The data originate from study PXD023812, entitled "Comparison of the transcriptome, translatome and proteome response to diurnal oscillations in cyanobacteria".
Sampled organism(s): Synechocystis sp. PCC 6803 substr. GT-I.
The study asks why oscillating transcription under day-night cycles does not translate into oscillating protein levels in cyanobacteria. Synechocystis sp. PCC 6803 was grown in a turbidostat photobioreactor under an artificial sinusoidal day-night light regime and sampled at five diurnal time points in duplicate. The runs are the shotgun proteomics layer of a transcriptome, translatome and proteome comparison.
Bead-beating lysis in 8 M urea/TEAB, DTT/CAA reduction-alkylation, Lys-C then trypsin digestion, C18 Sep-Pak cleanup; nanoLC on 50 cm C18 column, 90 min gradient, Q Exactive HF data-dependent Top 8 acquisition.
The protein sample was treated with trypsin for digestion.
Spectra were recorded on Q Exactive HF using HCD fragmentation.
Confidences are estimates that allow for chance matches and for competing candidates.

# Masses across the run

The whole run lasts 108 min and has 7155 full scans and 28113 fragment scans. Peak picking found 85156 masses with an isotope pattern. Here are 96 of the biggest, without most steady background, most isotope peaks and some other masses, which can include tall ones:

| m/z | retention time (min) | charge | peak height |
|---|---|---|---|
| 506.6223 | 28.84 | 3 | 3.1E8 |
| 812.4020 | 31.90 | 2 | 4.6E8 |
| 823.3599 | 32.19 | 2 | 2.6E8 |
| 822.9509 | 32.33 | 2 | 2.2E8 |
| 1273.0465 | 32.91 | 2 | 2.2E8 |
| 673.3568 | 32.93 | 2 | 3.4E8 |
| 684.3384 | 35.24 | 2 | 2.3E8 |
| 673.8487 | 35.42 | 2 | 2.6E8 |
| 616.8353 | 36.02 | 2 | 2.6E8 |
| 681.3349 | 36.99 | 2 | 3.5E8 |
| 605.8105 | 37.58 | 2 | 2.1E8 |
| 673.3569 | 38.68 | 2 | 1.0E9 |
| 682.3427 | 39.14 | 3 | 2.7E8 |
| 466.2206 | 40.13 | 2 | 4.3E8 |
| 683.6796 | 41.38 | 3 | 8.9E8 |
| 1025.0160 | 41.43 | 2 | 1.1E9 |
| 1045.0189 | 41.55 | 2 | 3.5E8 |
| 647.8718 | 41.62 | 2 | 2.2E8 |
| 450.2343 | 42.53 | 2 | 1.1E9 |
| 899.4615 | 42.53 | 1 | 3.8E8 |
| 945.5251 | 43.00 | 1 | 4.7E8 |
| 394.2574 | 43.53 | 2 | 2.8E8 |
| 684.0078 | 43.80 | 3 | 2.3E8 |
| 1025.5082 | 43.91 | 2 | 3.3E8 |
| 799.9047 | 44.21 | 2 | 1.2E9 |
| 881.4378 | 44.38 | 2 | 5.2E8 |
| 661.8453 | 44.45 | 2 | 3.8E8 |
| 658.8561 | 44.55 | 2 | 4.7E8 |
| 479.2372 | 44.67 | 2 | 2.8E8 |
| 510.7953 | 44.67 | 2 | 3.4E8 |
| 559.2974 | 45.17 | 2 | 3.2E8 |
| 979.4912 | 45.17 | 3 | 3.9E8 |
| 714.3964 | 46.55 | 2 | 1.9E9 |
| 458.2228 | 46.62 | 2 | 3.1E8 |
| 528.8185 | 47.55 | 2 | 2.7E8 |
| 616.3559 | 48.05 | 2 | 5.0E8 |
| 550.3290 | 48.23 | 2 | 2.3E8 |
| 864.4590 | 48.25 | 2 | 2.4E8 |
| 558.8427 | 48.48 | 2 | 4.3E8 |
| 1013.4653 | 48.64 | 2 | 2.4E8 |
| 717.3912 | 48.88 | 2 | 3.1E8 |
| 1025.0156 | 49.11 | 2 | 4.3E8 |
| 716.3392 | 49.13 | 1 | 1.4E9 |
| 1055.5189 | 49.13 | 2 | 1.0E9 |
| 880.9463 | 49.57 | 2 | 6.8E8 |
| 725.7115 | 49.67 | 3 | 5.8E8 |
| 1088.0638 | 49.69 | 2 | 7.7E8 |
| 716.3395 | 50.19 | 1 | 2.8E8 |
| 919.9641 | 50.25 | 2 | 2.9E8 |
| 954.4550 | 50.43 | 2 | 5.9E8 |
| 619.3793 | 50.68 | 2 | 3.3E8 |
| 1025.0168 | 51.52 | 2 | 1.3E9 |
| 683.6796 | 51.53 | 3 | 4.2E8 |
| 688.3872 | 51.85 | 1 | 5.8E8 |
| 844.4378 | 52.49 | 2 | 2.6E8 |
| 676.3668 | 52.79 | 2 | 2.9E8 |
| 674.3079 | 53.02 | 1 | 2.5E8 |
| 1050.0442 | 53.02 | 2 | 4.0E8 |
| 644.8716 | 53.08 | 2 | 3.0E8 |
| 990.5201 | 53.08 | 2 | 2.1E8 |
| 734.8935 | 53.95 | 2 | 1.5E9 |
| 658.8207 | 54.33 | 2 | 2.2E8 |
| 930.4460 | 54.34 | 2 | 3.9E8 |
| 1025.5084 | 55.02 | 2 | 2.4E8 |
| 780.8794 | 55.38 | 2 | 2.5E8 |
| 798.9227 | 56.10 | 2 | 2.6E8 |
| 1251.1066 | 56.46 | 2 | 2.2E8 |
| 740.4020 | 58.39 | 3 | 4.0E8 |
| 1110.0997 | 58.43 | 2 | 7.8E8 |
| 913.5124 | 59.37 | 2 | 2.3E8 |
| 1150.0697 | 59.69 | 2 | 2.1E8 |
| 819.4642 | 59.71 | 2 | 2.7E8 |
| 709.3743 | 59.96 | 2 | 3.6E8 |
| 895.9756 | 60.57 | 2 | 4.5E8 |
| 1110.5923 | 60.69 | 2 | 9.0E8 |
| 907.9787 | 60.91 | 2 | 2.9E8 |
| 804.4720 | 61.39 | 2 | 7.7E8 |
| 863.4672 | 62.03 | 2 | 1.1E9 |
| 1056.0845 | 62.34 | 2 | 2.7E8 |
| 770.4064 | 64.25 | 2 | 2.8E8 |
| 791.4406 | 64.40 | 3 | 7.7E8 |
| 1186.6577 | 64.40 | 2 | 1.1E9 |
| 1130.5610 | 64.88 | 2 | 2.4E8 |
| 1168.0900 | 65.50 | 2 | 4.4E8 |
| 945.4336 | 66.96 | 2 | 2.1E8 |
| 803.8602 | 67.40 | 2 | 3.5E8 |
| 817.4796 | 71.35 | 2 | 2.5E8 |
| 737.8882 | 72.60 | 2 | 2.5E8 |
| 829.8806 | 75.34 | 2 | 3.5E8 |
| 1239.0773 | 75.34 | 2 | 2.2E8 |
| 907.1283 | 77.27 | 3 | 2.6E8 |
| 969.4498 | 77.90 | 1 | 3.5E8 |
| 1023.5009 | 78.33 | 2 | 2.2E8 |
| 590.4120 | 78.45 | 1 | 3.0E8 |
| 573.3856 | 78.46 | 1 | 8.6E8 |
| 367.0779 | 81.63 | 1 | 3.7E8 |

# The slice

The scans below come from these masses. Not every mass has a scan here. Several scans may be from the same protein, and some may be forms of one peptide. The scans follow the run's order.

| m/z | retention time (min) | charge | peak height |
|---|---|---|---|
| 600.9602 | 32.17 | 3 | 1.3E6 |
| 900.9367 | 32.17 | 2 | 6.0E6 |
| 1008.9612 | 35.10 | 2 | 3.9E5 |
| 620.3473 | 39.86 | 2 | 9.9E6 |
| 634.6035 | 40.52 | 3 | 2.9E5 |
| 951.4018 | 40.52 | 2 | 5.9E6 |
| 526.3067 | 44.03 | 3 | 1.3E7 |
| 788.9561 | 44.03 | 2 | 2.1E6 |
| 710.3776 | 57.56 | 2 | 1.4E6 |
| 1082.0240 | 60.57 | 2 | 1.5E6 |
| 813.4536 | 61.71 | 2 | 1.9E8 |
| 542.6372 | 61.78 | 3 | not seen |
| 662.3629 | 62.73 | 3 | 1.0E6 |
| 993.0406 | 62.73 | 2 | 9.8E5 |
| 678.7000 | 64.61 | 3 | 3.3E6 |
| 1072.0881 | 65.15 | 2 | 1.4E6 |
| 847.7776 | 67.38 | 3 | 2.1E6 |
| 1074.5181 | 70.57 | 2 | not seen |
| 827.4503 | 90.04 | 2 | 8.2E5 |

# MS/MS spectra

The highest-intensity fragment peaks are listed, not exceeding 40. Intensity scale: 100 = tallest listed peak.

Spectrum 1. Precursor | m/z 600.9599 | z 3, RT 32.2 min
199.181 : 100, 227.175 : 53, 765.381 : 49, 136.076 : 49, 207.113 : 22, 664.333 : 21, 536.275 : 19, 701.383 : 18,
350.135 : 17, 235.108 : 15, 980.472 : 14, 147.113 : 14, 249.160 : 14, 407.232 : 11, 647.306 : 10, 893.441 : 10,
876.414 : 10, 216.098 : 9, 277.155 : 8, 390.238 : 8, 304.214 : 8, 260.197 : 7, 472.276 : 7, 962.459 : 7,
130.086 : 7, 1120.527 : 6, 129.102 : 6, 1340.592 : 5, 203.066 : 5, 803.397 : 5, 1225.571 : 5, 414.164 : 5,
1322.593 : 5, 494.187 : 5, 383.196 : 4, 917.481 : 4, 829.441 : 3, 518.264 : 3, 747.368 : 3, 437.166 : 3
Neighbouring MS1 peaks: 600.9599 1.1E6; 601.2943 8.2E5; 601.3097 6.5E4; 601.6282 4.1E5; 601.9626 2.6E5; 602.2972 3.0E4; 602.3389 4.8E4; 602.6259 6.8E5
Ions assigned: y1 +K = 147.11; y2 +L = 260.20; y3 +M(+15.99) = 407.23; y4 +E = 536.28; y5 +Q = 664.33; y6 +T = 765.38; y6++ = 383.20; y7 +Q = 893.44; y8 +S = 980.47; y11 +SGT = 1225.57; y12 +D = 1340.59; b2 +IL = 227.18; b3 +Y = 390.24; y1-H2O = 129.10; y1-NH3 = 130.09; y4-CH4SO = 472.28; y4-H2O = 518.26; y5-NH3 = 647.31; y6-CH4SO = 701.38; y6-H2O = 747.37; y7-CH4SO = 829.44; y7-NH3 = 876.41; y8-H2O = 962.46; y12-H2O = 1322.59; b8-H2O = 803.40; a2 = 199.18; internal DS = 203.07; internal YA-CO = 207.11; internal SQ = 216.10; internal YA = 235.11; internal LY-CO = 249.16; internal LY = 277.16; internal YAD = 350.14; internal YADS = 437.17; Imm-Y = 136.08
Peptide candidates:
* ILYADSGTSQTQEM(+15.99)LK (0.99)
From: Slr0244 protein (slr0244, P72700)

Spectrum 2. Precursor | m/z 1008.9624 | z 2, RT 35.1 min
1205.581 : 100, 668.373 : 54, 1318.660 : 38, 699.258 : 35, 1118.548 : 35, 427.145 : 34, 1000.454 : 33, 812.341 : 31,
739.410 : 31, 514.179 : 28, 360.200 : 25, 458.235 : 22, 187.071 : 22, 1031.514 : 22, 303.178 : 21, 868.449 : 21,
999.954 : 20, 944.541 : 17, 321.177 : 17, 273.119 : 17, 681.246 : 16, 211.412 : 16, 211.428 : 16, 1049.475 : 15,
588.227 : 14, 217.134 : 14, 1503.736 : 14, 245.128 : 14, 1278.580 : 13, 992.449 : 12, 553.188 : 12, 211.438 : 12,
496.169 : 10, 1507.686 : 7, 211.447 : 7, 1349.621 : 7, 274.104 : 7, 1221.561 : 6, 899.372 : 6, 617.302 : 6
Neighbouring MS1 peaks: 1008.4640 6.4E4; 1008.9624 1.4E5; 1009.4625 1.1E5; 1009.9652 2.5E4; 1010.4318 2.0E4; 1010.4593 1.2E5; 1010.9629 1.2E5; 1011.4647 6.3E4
Ions assigned: y3 +SSK = 321.18; y4 +H = 458.24; y6 +PI = 668.37; y7 +A = 739.41; y8 +E = 868.45; y9 +Y = 1031.51; y10 +S = 1118.55; y11 +S = 1205.58; y12 +I = 1318.66; y14 +GQ = 1503.74; b4 = 427.15; b5 +S = 514.18; b7 +GQ = 699.26; b8 +I = 812.34; b9 +S = 899.37; b5-H2O = 496.17; b6-H2O = 553.19; b7-H2O = 681.25; precursor-H2O++ = 999.95; precursor-NH3++ = 1000.45; internal EG = 187.07; internal SGQ = 273.12; internal GES = 274.10
Peptide candidates:
* (-17.03)-QEGESGQISSYEAPIHSSK (0.99)
From: Large ribosomal subunit protein uL24 (rplX, P73309)

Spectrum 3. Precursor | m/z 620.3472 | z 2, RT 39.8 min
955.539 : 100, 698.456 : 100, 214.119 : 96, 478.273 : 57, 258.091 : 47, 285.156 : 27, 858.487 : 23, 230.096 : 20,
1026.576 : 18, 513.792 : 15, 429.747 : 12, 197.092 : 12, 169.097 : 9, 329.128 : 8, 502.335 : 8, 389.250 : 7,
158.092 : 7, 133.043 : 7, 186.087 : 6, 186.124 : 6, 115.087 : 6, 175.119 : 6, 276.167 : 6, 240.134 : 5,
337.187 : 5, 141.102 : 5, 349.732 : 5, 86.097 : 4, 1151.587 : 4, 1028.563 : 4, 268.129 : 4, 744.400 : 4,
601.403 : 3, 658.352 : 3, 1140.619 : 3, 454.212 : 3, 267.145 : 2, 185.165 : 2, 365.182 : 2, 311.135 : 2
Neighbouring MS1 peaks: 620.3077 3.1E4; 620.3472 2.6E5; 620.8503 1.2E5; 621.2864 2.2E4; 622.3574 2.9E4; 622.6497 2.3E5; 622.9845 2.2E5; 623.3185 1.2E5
Ions assigned: y1 +R = 175.12; y2 +T = 276.17; y3 +L = 389.25; y4 +L = 502.34; y5 +V = 601.40; y6 +P = 698.46; y6++ = 349.73; y7 +C(+57.02) = 858.49; y7++ = 429.75; y8 +P = 955.54; y8++ = 478.27; y9 +A = 1026.58; y9++ = 513.79; y10 +N = 1140.62; b2 +VN = 214.12; b3 +A = 285.16; y1-NH3 = 158.09; b2-NH3 = 197.09; b3-H2O = 267.15; b3-NH3 = 268.13; b4-NH3 = 365.18; a2 = 186.12; internal AP-CO = 141.10; internal AP = 169.10; internal NA = 186.09; internal PC(+57.02)-CO = 230.10; internal PC(+57.02) = 258.09; internal APC(+57.02) = 329.13; internal PC(+57.02)PV = 454.21; Imm-L/I = 86.10; Imm-C(cam) = 133.04
Peptide candidates:
* VNAPC(+57.02)PVLLTR (0.99)
From: Slr0244 protein (slr0244, P72700)

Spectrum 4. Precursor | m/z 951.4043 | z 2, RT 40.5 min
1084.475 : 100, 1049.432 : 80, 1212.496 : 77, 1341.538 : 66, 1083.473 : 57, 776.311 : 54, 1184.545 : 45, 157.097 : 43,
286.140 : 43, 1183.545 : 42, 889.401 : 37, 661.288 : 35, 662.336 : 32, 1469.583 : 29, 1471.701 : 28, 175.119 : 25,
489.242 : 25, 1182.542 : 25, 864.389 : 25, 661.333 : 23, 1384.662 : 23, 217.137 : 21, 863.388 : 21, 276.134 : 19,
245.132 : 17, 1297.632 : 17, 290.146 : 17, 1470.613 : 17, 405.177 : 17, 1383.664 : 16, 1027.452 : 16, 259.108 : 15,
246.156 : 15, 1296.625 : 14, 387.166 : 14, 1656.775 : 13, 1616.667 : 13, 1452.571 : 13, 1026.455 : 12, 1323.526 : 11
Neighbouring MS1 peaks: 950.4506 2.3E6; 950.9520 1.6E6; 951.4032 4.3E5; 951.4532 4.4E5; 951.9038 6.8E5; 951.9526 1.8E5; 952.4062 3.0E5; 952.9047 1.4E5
Ions assigned: y1 +R = 175.12; y2 +A = 246.16; y4 +NE = 489.24; y6 +GD = 661.29; y7 +D = 776.31; y8 +I = 889.40; y9 +C(+57.02) = 1049.43; y10 +Y = 1212.50; y11 +E = 1341.54; y13 +FQ = 1616.67; b2 +GV = 157.10; b3 +E = 286.14; y11-H2O = 1323.53; y12-NH3 = 1452.57; internal FQ = 276.13; internal EFQ-H2O = 387.17; internal EFQ = 405.18
Peptide candidates:
* GVEFQEYC(+57.02)IDGDNEAR (0.99)
From: Probable glutaredoxin ssr2061 (ssr2061, P73492)

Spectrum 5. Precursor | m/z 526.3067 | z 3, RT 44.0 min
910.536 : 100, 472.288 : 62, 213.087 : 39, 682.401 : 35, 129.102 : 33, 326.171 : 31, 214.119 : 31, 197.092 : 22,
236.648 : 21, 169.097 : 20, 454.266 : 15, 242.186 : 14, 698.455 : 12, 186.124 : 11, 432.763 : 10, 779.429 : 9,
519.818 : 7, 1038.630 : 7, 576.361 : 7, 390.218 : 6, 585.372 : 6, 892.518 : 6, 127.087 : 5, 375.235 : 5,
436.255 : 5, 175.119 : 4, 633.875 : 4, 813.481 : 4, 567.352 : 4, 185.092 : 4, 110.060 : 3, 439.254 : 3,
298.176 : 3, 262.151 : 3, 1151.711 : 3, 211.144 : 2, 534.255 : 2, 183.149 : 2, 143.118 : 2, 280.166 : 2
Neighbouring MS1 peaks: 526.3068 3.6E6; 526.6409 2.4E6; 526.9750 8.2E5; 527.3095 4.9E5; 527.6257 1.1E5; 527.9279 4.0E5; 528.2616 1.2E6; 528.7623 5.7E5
Ions assigned: y1 +R = 175.12; y2 +S = 262.15; y3 +L = 375.24; y4 +P = 472.29; y4++ = 236.65; y5 +L = 585.37; y6 +L = 698.46; y7 +D = 813.48; y8 +P = 910.54; y9 +K = 1038.63; y9++ = 519.82; y10 +L = 1151.71; y10++ = 576.36; y11++ +D = 633.88; y12++ +P = 682.40; b2 +VN = 214.12; y8-H2O = 892.52; b2-NH3 = 197.09; a2 = 186.12; internal LP-CO = 183.15; internal PD-CO = 185.09; internal LP = 211.14; internal PD = 213.09; internal LK = 242.19; internal PLS-H2O = 280.17; internal PLS = 298.18; internal PDL = 326.17; internal PDLL = 439.25; internal PDLK = 454.27
Peptide candidates:
* VNPDLKPDLLPLSR (0.99)
From: Slr0244 protein (slr0244, P72700)

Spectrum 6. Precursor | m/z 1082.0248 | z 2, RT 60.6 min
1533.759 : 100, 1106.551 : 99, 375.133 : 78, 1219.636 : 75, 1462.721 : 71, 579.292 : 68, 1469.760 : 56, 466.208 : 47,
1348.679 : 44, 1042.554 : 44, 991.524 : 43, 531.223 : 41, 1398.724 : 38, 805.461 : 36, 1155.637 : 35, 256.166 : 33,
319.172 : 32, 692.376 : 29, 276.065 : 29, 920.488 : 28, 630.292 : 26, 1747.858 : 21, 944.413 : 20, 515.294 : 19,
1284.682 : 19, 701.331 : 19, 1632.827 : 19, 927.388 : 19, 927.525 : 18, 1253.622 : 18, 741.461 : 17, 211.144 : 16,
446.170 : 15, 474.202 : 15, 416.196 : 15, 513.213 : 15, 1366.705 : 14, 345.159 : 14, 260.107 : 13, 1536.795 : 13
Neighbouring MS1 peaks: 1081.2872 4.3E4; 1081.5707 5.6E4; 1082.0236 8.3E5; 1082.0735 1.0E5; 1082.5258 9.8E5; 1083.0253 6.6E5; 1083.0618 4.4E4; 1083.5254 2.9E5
Ions assigned: y3 +GSR = 319.17; y4 +M(+15.99) = 466.21; y5 +I = 579.29; y6 +I = 692.38; y7 +L = 805.46; y8 +D = 920.49; y9 +A = 991.52; y10 +D = 1106.55; y11 +I = 1219.64; y12 +E = 1348.68; y13 +N = 1462.72; y14 +A = 1533.76; y15 +V = 1632.83; y16 +D = 1747.86; b3 +GVV = 256.17; b4 +C(+57.02) = 416.20; b5 +D = 531.22; b6 +V = 630.29; b7 +A = 701.33; b9 +NE = 944.41; y5-CH4SO = 515.29; y7-CH4SO = 741.46; y9-CH4SO = 927.53; y10-CH4SO = 1042.55; y11-CH4SO = 1155.64; y12-CH4SO = 1284.68; y13-CH4SO = 1398.72; y14-CH4SO = 1469.76; b5-H2O = 513.21; b9-NH3 = 927.39; internal VC(+57.02) = 260.11; internal C(+57.02)D = 276.07; internal VC(+57.02)D = 375.13; internal C(+57.02)DVA = 446.17; internal VVC(+57.02)D = 474.20
Peptide candidates:
* GVVC(+57.02)DVANEIDADLIIM(+15.99)GSR (0.99)
From: Slr0244 protein (slr0244, P72700)

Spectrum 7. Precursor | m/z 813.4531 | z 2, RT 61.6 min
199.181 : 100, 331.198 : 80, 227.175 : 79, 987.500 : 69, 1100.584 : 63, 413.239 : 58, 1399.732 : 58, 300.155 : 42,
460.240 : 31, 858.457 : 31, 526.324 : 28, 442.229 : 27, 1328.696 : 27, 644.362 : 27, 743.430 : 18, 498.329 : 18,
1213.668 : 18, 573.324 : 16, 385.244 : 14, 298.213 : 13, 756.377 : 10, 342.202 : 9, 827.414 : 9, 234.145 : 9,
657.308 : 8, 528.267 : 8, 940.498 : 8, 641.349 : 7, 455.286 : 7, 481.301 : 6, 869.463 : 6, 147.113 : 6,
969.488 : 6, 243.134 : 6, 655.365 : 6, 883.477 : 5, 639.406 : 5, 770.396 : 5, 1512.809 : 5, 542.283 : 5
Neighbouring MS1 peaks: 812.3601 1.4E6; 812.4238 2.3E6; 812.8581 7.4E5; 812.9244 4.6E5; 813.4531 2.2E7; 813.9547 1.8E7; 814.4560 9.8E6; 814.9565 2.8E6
Ions assigned: y1 +K = 147.11; y2 +S = 234.15; y3 +P = 331.20; y4 +E = 460.24; y5 +I = 573.32; y6 +A = 644.36; y7 +V = 743.43; y8 +D = 858.46; y9 +E = 987.50; y10 +L = 1100.58; y11 +L = 1213.67; y12 +D = 1328.70; y13 +A = 1399.73; y14 +L = 1512.81; b2 +IL = 227.18; b3 +A = 298.21; b4 +D = 413.24; b5 +L = 526.32; b6 +L = 639.41; b8 +ED = 883.48; y4-H2O = 442.23; y9-H2O = 969.49; y10-NH3++ = 542.28; a2 = 199.18; a4 = 385.24; a5 = 498.33; internal LE = 243.13; internal LAD = 300.16; internal DLL = 342.20
Peptide candidates:
* ILADLLEDVAIEPSK (0.99)
From: Slr0244 protein (slr0244, P72700)

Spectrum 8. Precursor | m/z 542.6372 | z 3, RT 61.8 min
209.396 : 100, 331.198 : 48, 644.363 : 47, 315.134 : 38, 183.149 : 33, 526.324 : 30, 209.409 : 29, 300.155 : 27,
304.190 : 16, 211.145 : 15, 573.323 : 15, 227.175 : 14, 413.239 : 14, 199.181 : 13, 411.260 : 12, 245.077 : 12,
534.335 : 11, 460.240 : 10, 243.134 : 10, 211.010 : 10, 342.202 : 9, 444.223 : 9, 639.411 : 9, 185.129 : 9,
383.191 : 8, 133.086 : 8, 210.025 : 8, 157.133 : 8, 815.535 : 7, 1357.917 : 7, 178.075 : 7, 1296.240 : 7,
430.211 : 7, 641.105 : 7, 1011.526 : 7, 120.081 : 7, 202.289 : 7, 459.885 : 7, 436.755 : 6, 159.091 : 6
Same neutral mass as scan 7, in a different charge state and at about the same time. Shared peaks include scan 7's b2, b4, b5, b6, y3, y4, y5 and y6.
Ions assigned: y3 +PSK = 331.20; y4 +E = 460.24; y5 +I = 573.32; y6 +A = 644.36; b2 +IL = 227.18; b4 +AD = 413.24; b5 +L = 526.32; b6 +L = 639.41; a2 = 199.18; internal LAD = 300.16; internal DLL = 342.20
Peptide candidates:
* ILADLLEDVAIEPSK (0.99)
From: Slr0244 protein (slr0244, P72700)

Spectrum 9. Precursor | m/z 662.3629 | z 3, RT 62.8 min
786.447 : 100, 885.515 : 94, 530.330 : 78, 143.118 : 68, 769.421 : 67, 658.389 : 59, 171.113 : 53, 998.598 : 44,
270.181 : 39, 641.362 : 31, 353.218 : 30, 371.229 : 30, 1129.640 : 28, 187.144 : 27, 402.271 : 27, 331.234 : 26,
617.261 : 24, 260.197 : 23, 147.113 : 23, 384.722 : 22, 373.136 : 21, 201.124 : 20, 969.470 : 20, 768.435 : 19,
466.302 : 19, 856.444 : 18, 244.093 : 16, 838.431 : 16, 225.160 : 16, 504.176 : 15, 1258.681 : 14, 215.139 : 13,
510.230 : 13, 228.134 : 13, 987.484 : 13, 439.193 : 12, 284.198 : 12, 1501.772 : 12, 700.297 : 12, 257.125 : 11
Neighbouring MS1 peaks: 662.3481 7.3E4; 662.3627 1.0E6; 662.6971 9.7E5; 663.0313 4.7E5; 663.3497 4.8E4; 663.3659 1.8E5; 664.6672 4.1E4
Ions assigned: y1 +K = 147.11; y2 +L = 260.20; y3 +A = 331.23; y4 +A = 402.27; y6 +GA = 530.33; y7 +Q = 658.39; y8 +Q = 786.45; y9 +V = 885.52; y10 +L = 998.60; y11 +M = 1129.64; y12 +E = 1258.68; y15 +DGA = 1501.77; b2 +GL = 171.11; b3 +V = 270.18; b4 +T = 371.23; b9 = 856.44; b10 +M = 987.48; y7-NH3 = 641.36; y8-NH3 = 769.42; b4-H2O = 353.22; b5-H2O = 466.30; b9-H2O = 838.43; b10-H2O = 969.47; a2 = 143.12; internal TI-CO = 187.14; internal VT = 201.12; internal TI = 215.14; internal VQ = 228.13; internal DGA = 244.09; internal QQ = 257.13; internal DGAE = 373.14
Peptide candidates:
* GLVTIDGAEMLVQQGAAALK (0.99)
From: Shikimate dehydrogenase (NADP(+)) (aroE, P74591)

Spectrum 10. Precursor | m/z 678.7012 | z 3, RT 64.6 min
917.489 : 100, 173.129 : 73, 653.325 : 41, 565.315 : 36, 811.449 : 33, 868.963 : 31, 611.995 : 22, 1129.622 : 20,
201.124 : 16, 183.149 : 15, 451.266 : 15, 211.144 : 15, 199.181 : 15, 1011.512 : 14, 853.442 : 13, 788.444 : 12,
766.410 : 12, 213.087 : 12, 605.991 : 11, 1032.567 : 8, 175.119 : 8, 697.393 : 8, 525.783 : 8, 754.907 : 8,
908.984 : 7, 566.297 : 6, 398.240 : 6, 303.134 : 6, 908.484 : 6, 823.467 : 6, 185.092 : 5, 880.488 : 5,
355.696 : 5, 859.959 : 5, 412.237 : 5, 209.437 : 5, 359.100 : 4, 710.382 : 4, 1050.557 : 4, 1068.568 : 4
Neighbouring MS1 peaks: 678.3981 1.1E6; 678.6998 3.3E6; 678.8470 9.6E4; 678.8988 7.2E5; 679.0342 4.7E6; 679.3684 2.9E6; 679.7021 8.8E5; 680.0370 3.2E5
Ions assigned: y1 +R = 175.12; y3 +YI = 451.27; y4 +D = 566.30; y5 +S = 653.33; y6 +L = 766.41; y7 +S = 853.44; y9 +GT = 1011.51; y12++ +RLL = 697.39; y13++ +D = 754.91; y14++ +L = 811.45; y15++ +D = 868.96; y16++ +P = 917.49; y16+++ = 612.00; b2 +SL = 201.12; y15-H2O++ = 859.96; y16-H2O++ = 908.48; y16-NH3++ = 908.98; a2 = 173.13; internal LP-CO = 183.15; internal PD-CO = 185.09; internal LP = 211.14; internal PD = 213.09; internal PDLDRL = 710.38
Peptide candidates:
* SLPDLDRLLGTSLSDYIR (0.99)
From: Slr0244 protein (slr0244, P72700)

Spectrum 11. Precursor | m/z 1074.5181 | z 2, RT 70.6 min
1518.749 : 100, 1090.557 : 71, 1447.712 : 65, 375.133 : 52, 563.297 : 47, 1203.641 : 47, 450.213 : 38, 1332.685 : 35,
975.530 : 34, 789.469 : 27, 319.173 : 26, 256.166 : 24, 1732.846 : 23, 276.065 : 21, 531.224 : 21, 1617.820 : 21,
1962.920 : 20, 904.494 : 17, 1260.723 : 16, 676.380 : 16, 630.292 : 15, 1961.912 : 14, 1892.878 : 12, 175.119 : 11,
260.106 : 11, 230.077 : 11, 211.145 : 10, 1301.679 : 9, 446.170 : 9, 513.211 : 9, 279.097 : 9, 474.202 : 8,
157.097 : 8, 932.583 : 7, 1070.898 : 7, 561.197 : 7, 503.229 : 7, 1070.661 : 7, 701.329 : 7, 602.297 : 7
Against scan 6, this peptide measures about 15.01 Da lighter. Recurring here: that scan's b3, b5, b6, b7 and y3. Moved by the same mass: that scan's y13 to 1447.71, y14 to 1518.75, y15 to 1617.82, y16 to 1732.85.
Ions assigned: y1 +R = 175.12; y3 +GS = 319.17; y4 +M = 450.21; y5 +I = 563.30; y6 +I = 676.38; y7 +L = 789.47; y8 +D = 904.49; y9 +A = 975.53; y10 +D = 1090.56; y11 +I = 1203.64; y12 +E = 1332.69; y13 +N(+0.98) = 1447.71; y14 +A = 1518.75; y15 +V = 1617.82; y16 +D = 1732.85; y17 +C(+57.02) = 1892.88; b2 +GV = 157.10; b3 +V = 256.17; b5 +C(+57.02)D = 531.22; b6 +V = 630.29; b7 +A = 701.33; b5-H2O = 513.21; a5 = 503.23; a6 = 602.30; internal VC(+57.02) = 260.11; internal C(+57.02)D = 276.07; internal VC(+57.02)D = 375.13; internal C(+57.02)DVA = 446.17; internal VVC(+57.02)D = 474.20
Peptide candidates:
* GVVC(+57.02)DVAN(+0.98)EIDADLIIMGSR (0.99)
From: Slr0244 protein (slr0244, P72700)

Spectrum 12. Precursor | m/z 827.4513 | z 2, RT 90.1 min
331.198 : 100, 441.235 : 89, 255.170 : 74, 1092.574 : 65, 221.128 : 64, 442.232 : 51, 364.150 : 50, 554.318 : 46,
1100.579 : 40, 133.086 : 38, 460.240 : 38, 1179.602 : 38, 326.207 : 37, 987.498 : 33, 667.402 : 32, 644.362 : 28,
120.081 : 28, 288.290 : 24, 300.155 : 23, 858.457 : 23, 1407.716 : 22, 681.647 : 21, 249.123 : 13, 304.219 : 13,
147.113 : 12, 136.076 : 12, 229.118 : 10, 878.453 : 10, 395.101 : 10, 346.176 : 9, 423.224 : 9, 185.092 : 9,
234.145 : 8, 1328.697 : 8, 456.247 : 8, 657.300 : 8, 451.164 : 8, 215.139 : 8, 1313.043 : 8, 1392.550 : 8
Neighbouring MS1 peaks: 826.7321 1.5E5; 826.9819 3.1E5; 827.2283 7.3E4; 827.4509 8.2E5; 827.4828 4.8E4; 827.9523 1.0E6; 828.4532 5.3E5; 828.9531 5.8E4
Relative to scan 7, this peptide measures about 28.00 Da heavier. The peaks in common include scan 7's y2, y3, y4, y6, y8, y9, y10 and y12. Shifted by that mass: scan 7's b2 to 255.17, b3 to 326.21, b4 to 441.24, b5 to 554.32, b6 to 667.40.
Ions assigned: y1 +K = 147.11; y2 +S = 234.15; y3 +P = 331.20; y4 +E = 460.24; y6 +AI = 644.36; y8 +DV = 858.46; y9 +E = 987.50; y10 +L = 1100.58; y12 +DL = 1328.70; b2 +(+27.99)-IL = 255.17; b3 +A = 326.21; b4 +D = 441.24; b5 +L = 554.32; b6 +L = 667.40; y4-H2O = 442.23; b4-H2O = 423.22; internal PS = 185.09; internal DL = 229.12; internal LAD = 300.16
Peptide candidates:
* (+27.99)-ILADLLEDVAIEPSK (0.90)
From: Slr0244 protein (slr0244, P72700)

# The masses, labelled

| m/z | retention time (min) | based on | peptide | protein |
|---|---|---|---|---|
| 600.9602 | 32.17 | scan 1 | ILYADSGTSQTQEM(+15.99)LK | Slr0244 protein (P72700) |
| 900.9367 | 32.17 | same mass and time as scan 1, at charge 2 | ILYADSGTSQTQEM(+15.99)LK | Slr0244 protein (P72700) |
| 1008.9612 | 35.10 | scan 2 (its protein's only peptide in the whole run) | (-17.03)-QEGESGQISSYEAPIHSSK | rplX (rests on one peptide) |
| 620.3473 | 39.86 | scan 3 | VNAPC(+57.02)PVLLTR | Slr0244 protein (P72700) |
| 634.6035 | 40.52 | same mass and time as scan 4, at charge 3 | GVEFQEYC(+57.02)IDGDNEAR | ssr2061 |
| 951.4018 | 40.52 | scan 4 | GVEFQEYC(+57.02)IDGDNEAR | ssr2061 |
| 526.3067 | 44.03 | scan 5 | VNPDLKPDLLPLSR | Slr0244 protein (P72700) |
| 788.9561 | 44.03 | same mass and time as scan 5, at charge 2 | VNPDLKPDLLPLSR | Slr0244 protein (P72700) |
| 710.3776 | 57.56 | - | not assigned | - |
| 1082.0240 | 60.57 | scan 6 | GVVC(+57.02)DVANEIDADLIIM(+15.99)GSR | Slr0244 protein (P72700) |
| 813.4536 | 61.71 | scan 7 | ILADLLEDVAIEPSK | Slr0244 protein (P72700) |
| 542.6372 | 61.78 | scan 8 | ILADLLEDVAIEPSK | Slr0244 protein (P72700) |
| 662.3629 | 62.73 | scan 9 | GLVTIDGAEMLVQQGAAALK | aroE |
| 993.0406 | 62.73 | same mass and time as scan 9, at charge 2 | GLVTIDGAEMLVQQGAAALK | aroE |
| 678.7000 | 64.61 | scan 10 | SLPDLDRLLGTSLSDYIR | Slr0244 protein (P72700) |
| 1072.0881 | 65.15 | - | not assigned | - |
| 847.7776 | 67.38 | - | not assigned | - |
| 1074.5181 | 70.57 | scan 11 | GVVC(+57.02)DVAN(+0.98)EIDADLIIMGSR | Slr0244 protein (P72700) |
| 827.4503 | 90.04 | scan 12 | (+27.99)-ILADLLEDVAIEPSK | Slr0244 protein (P72700) |

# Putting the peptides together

- Scans 1, 3, 5, 6, 7, 8, 10, 11 and 12: 6 peptides of Slr0244 protein (slr0244, P72700). These scans cover residues 5-20, 58-72, 84-103, 177-190 and 252-280 of its 284 residues.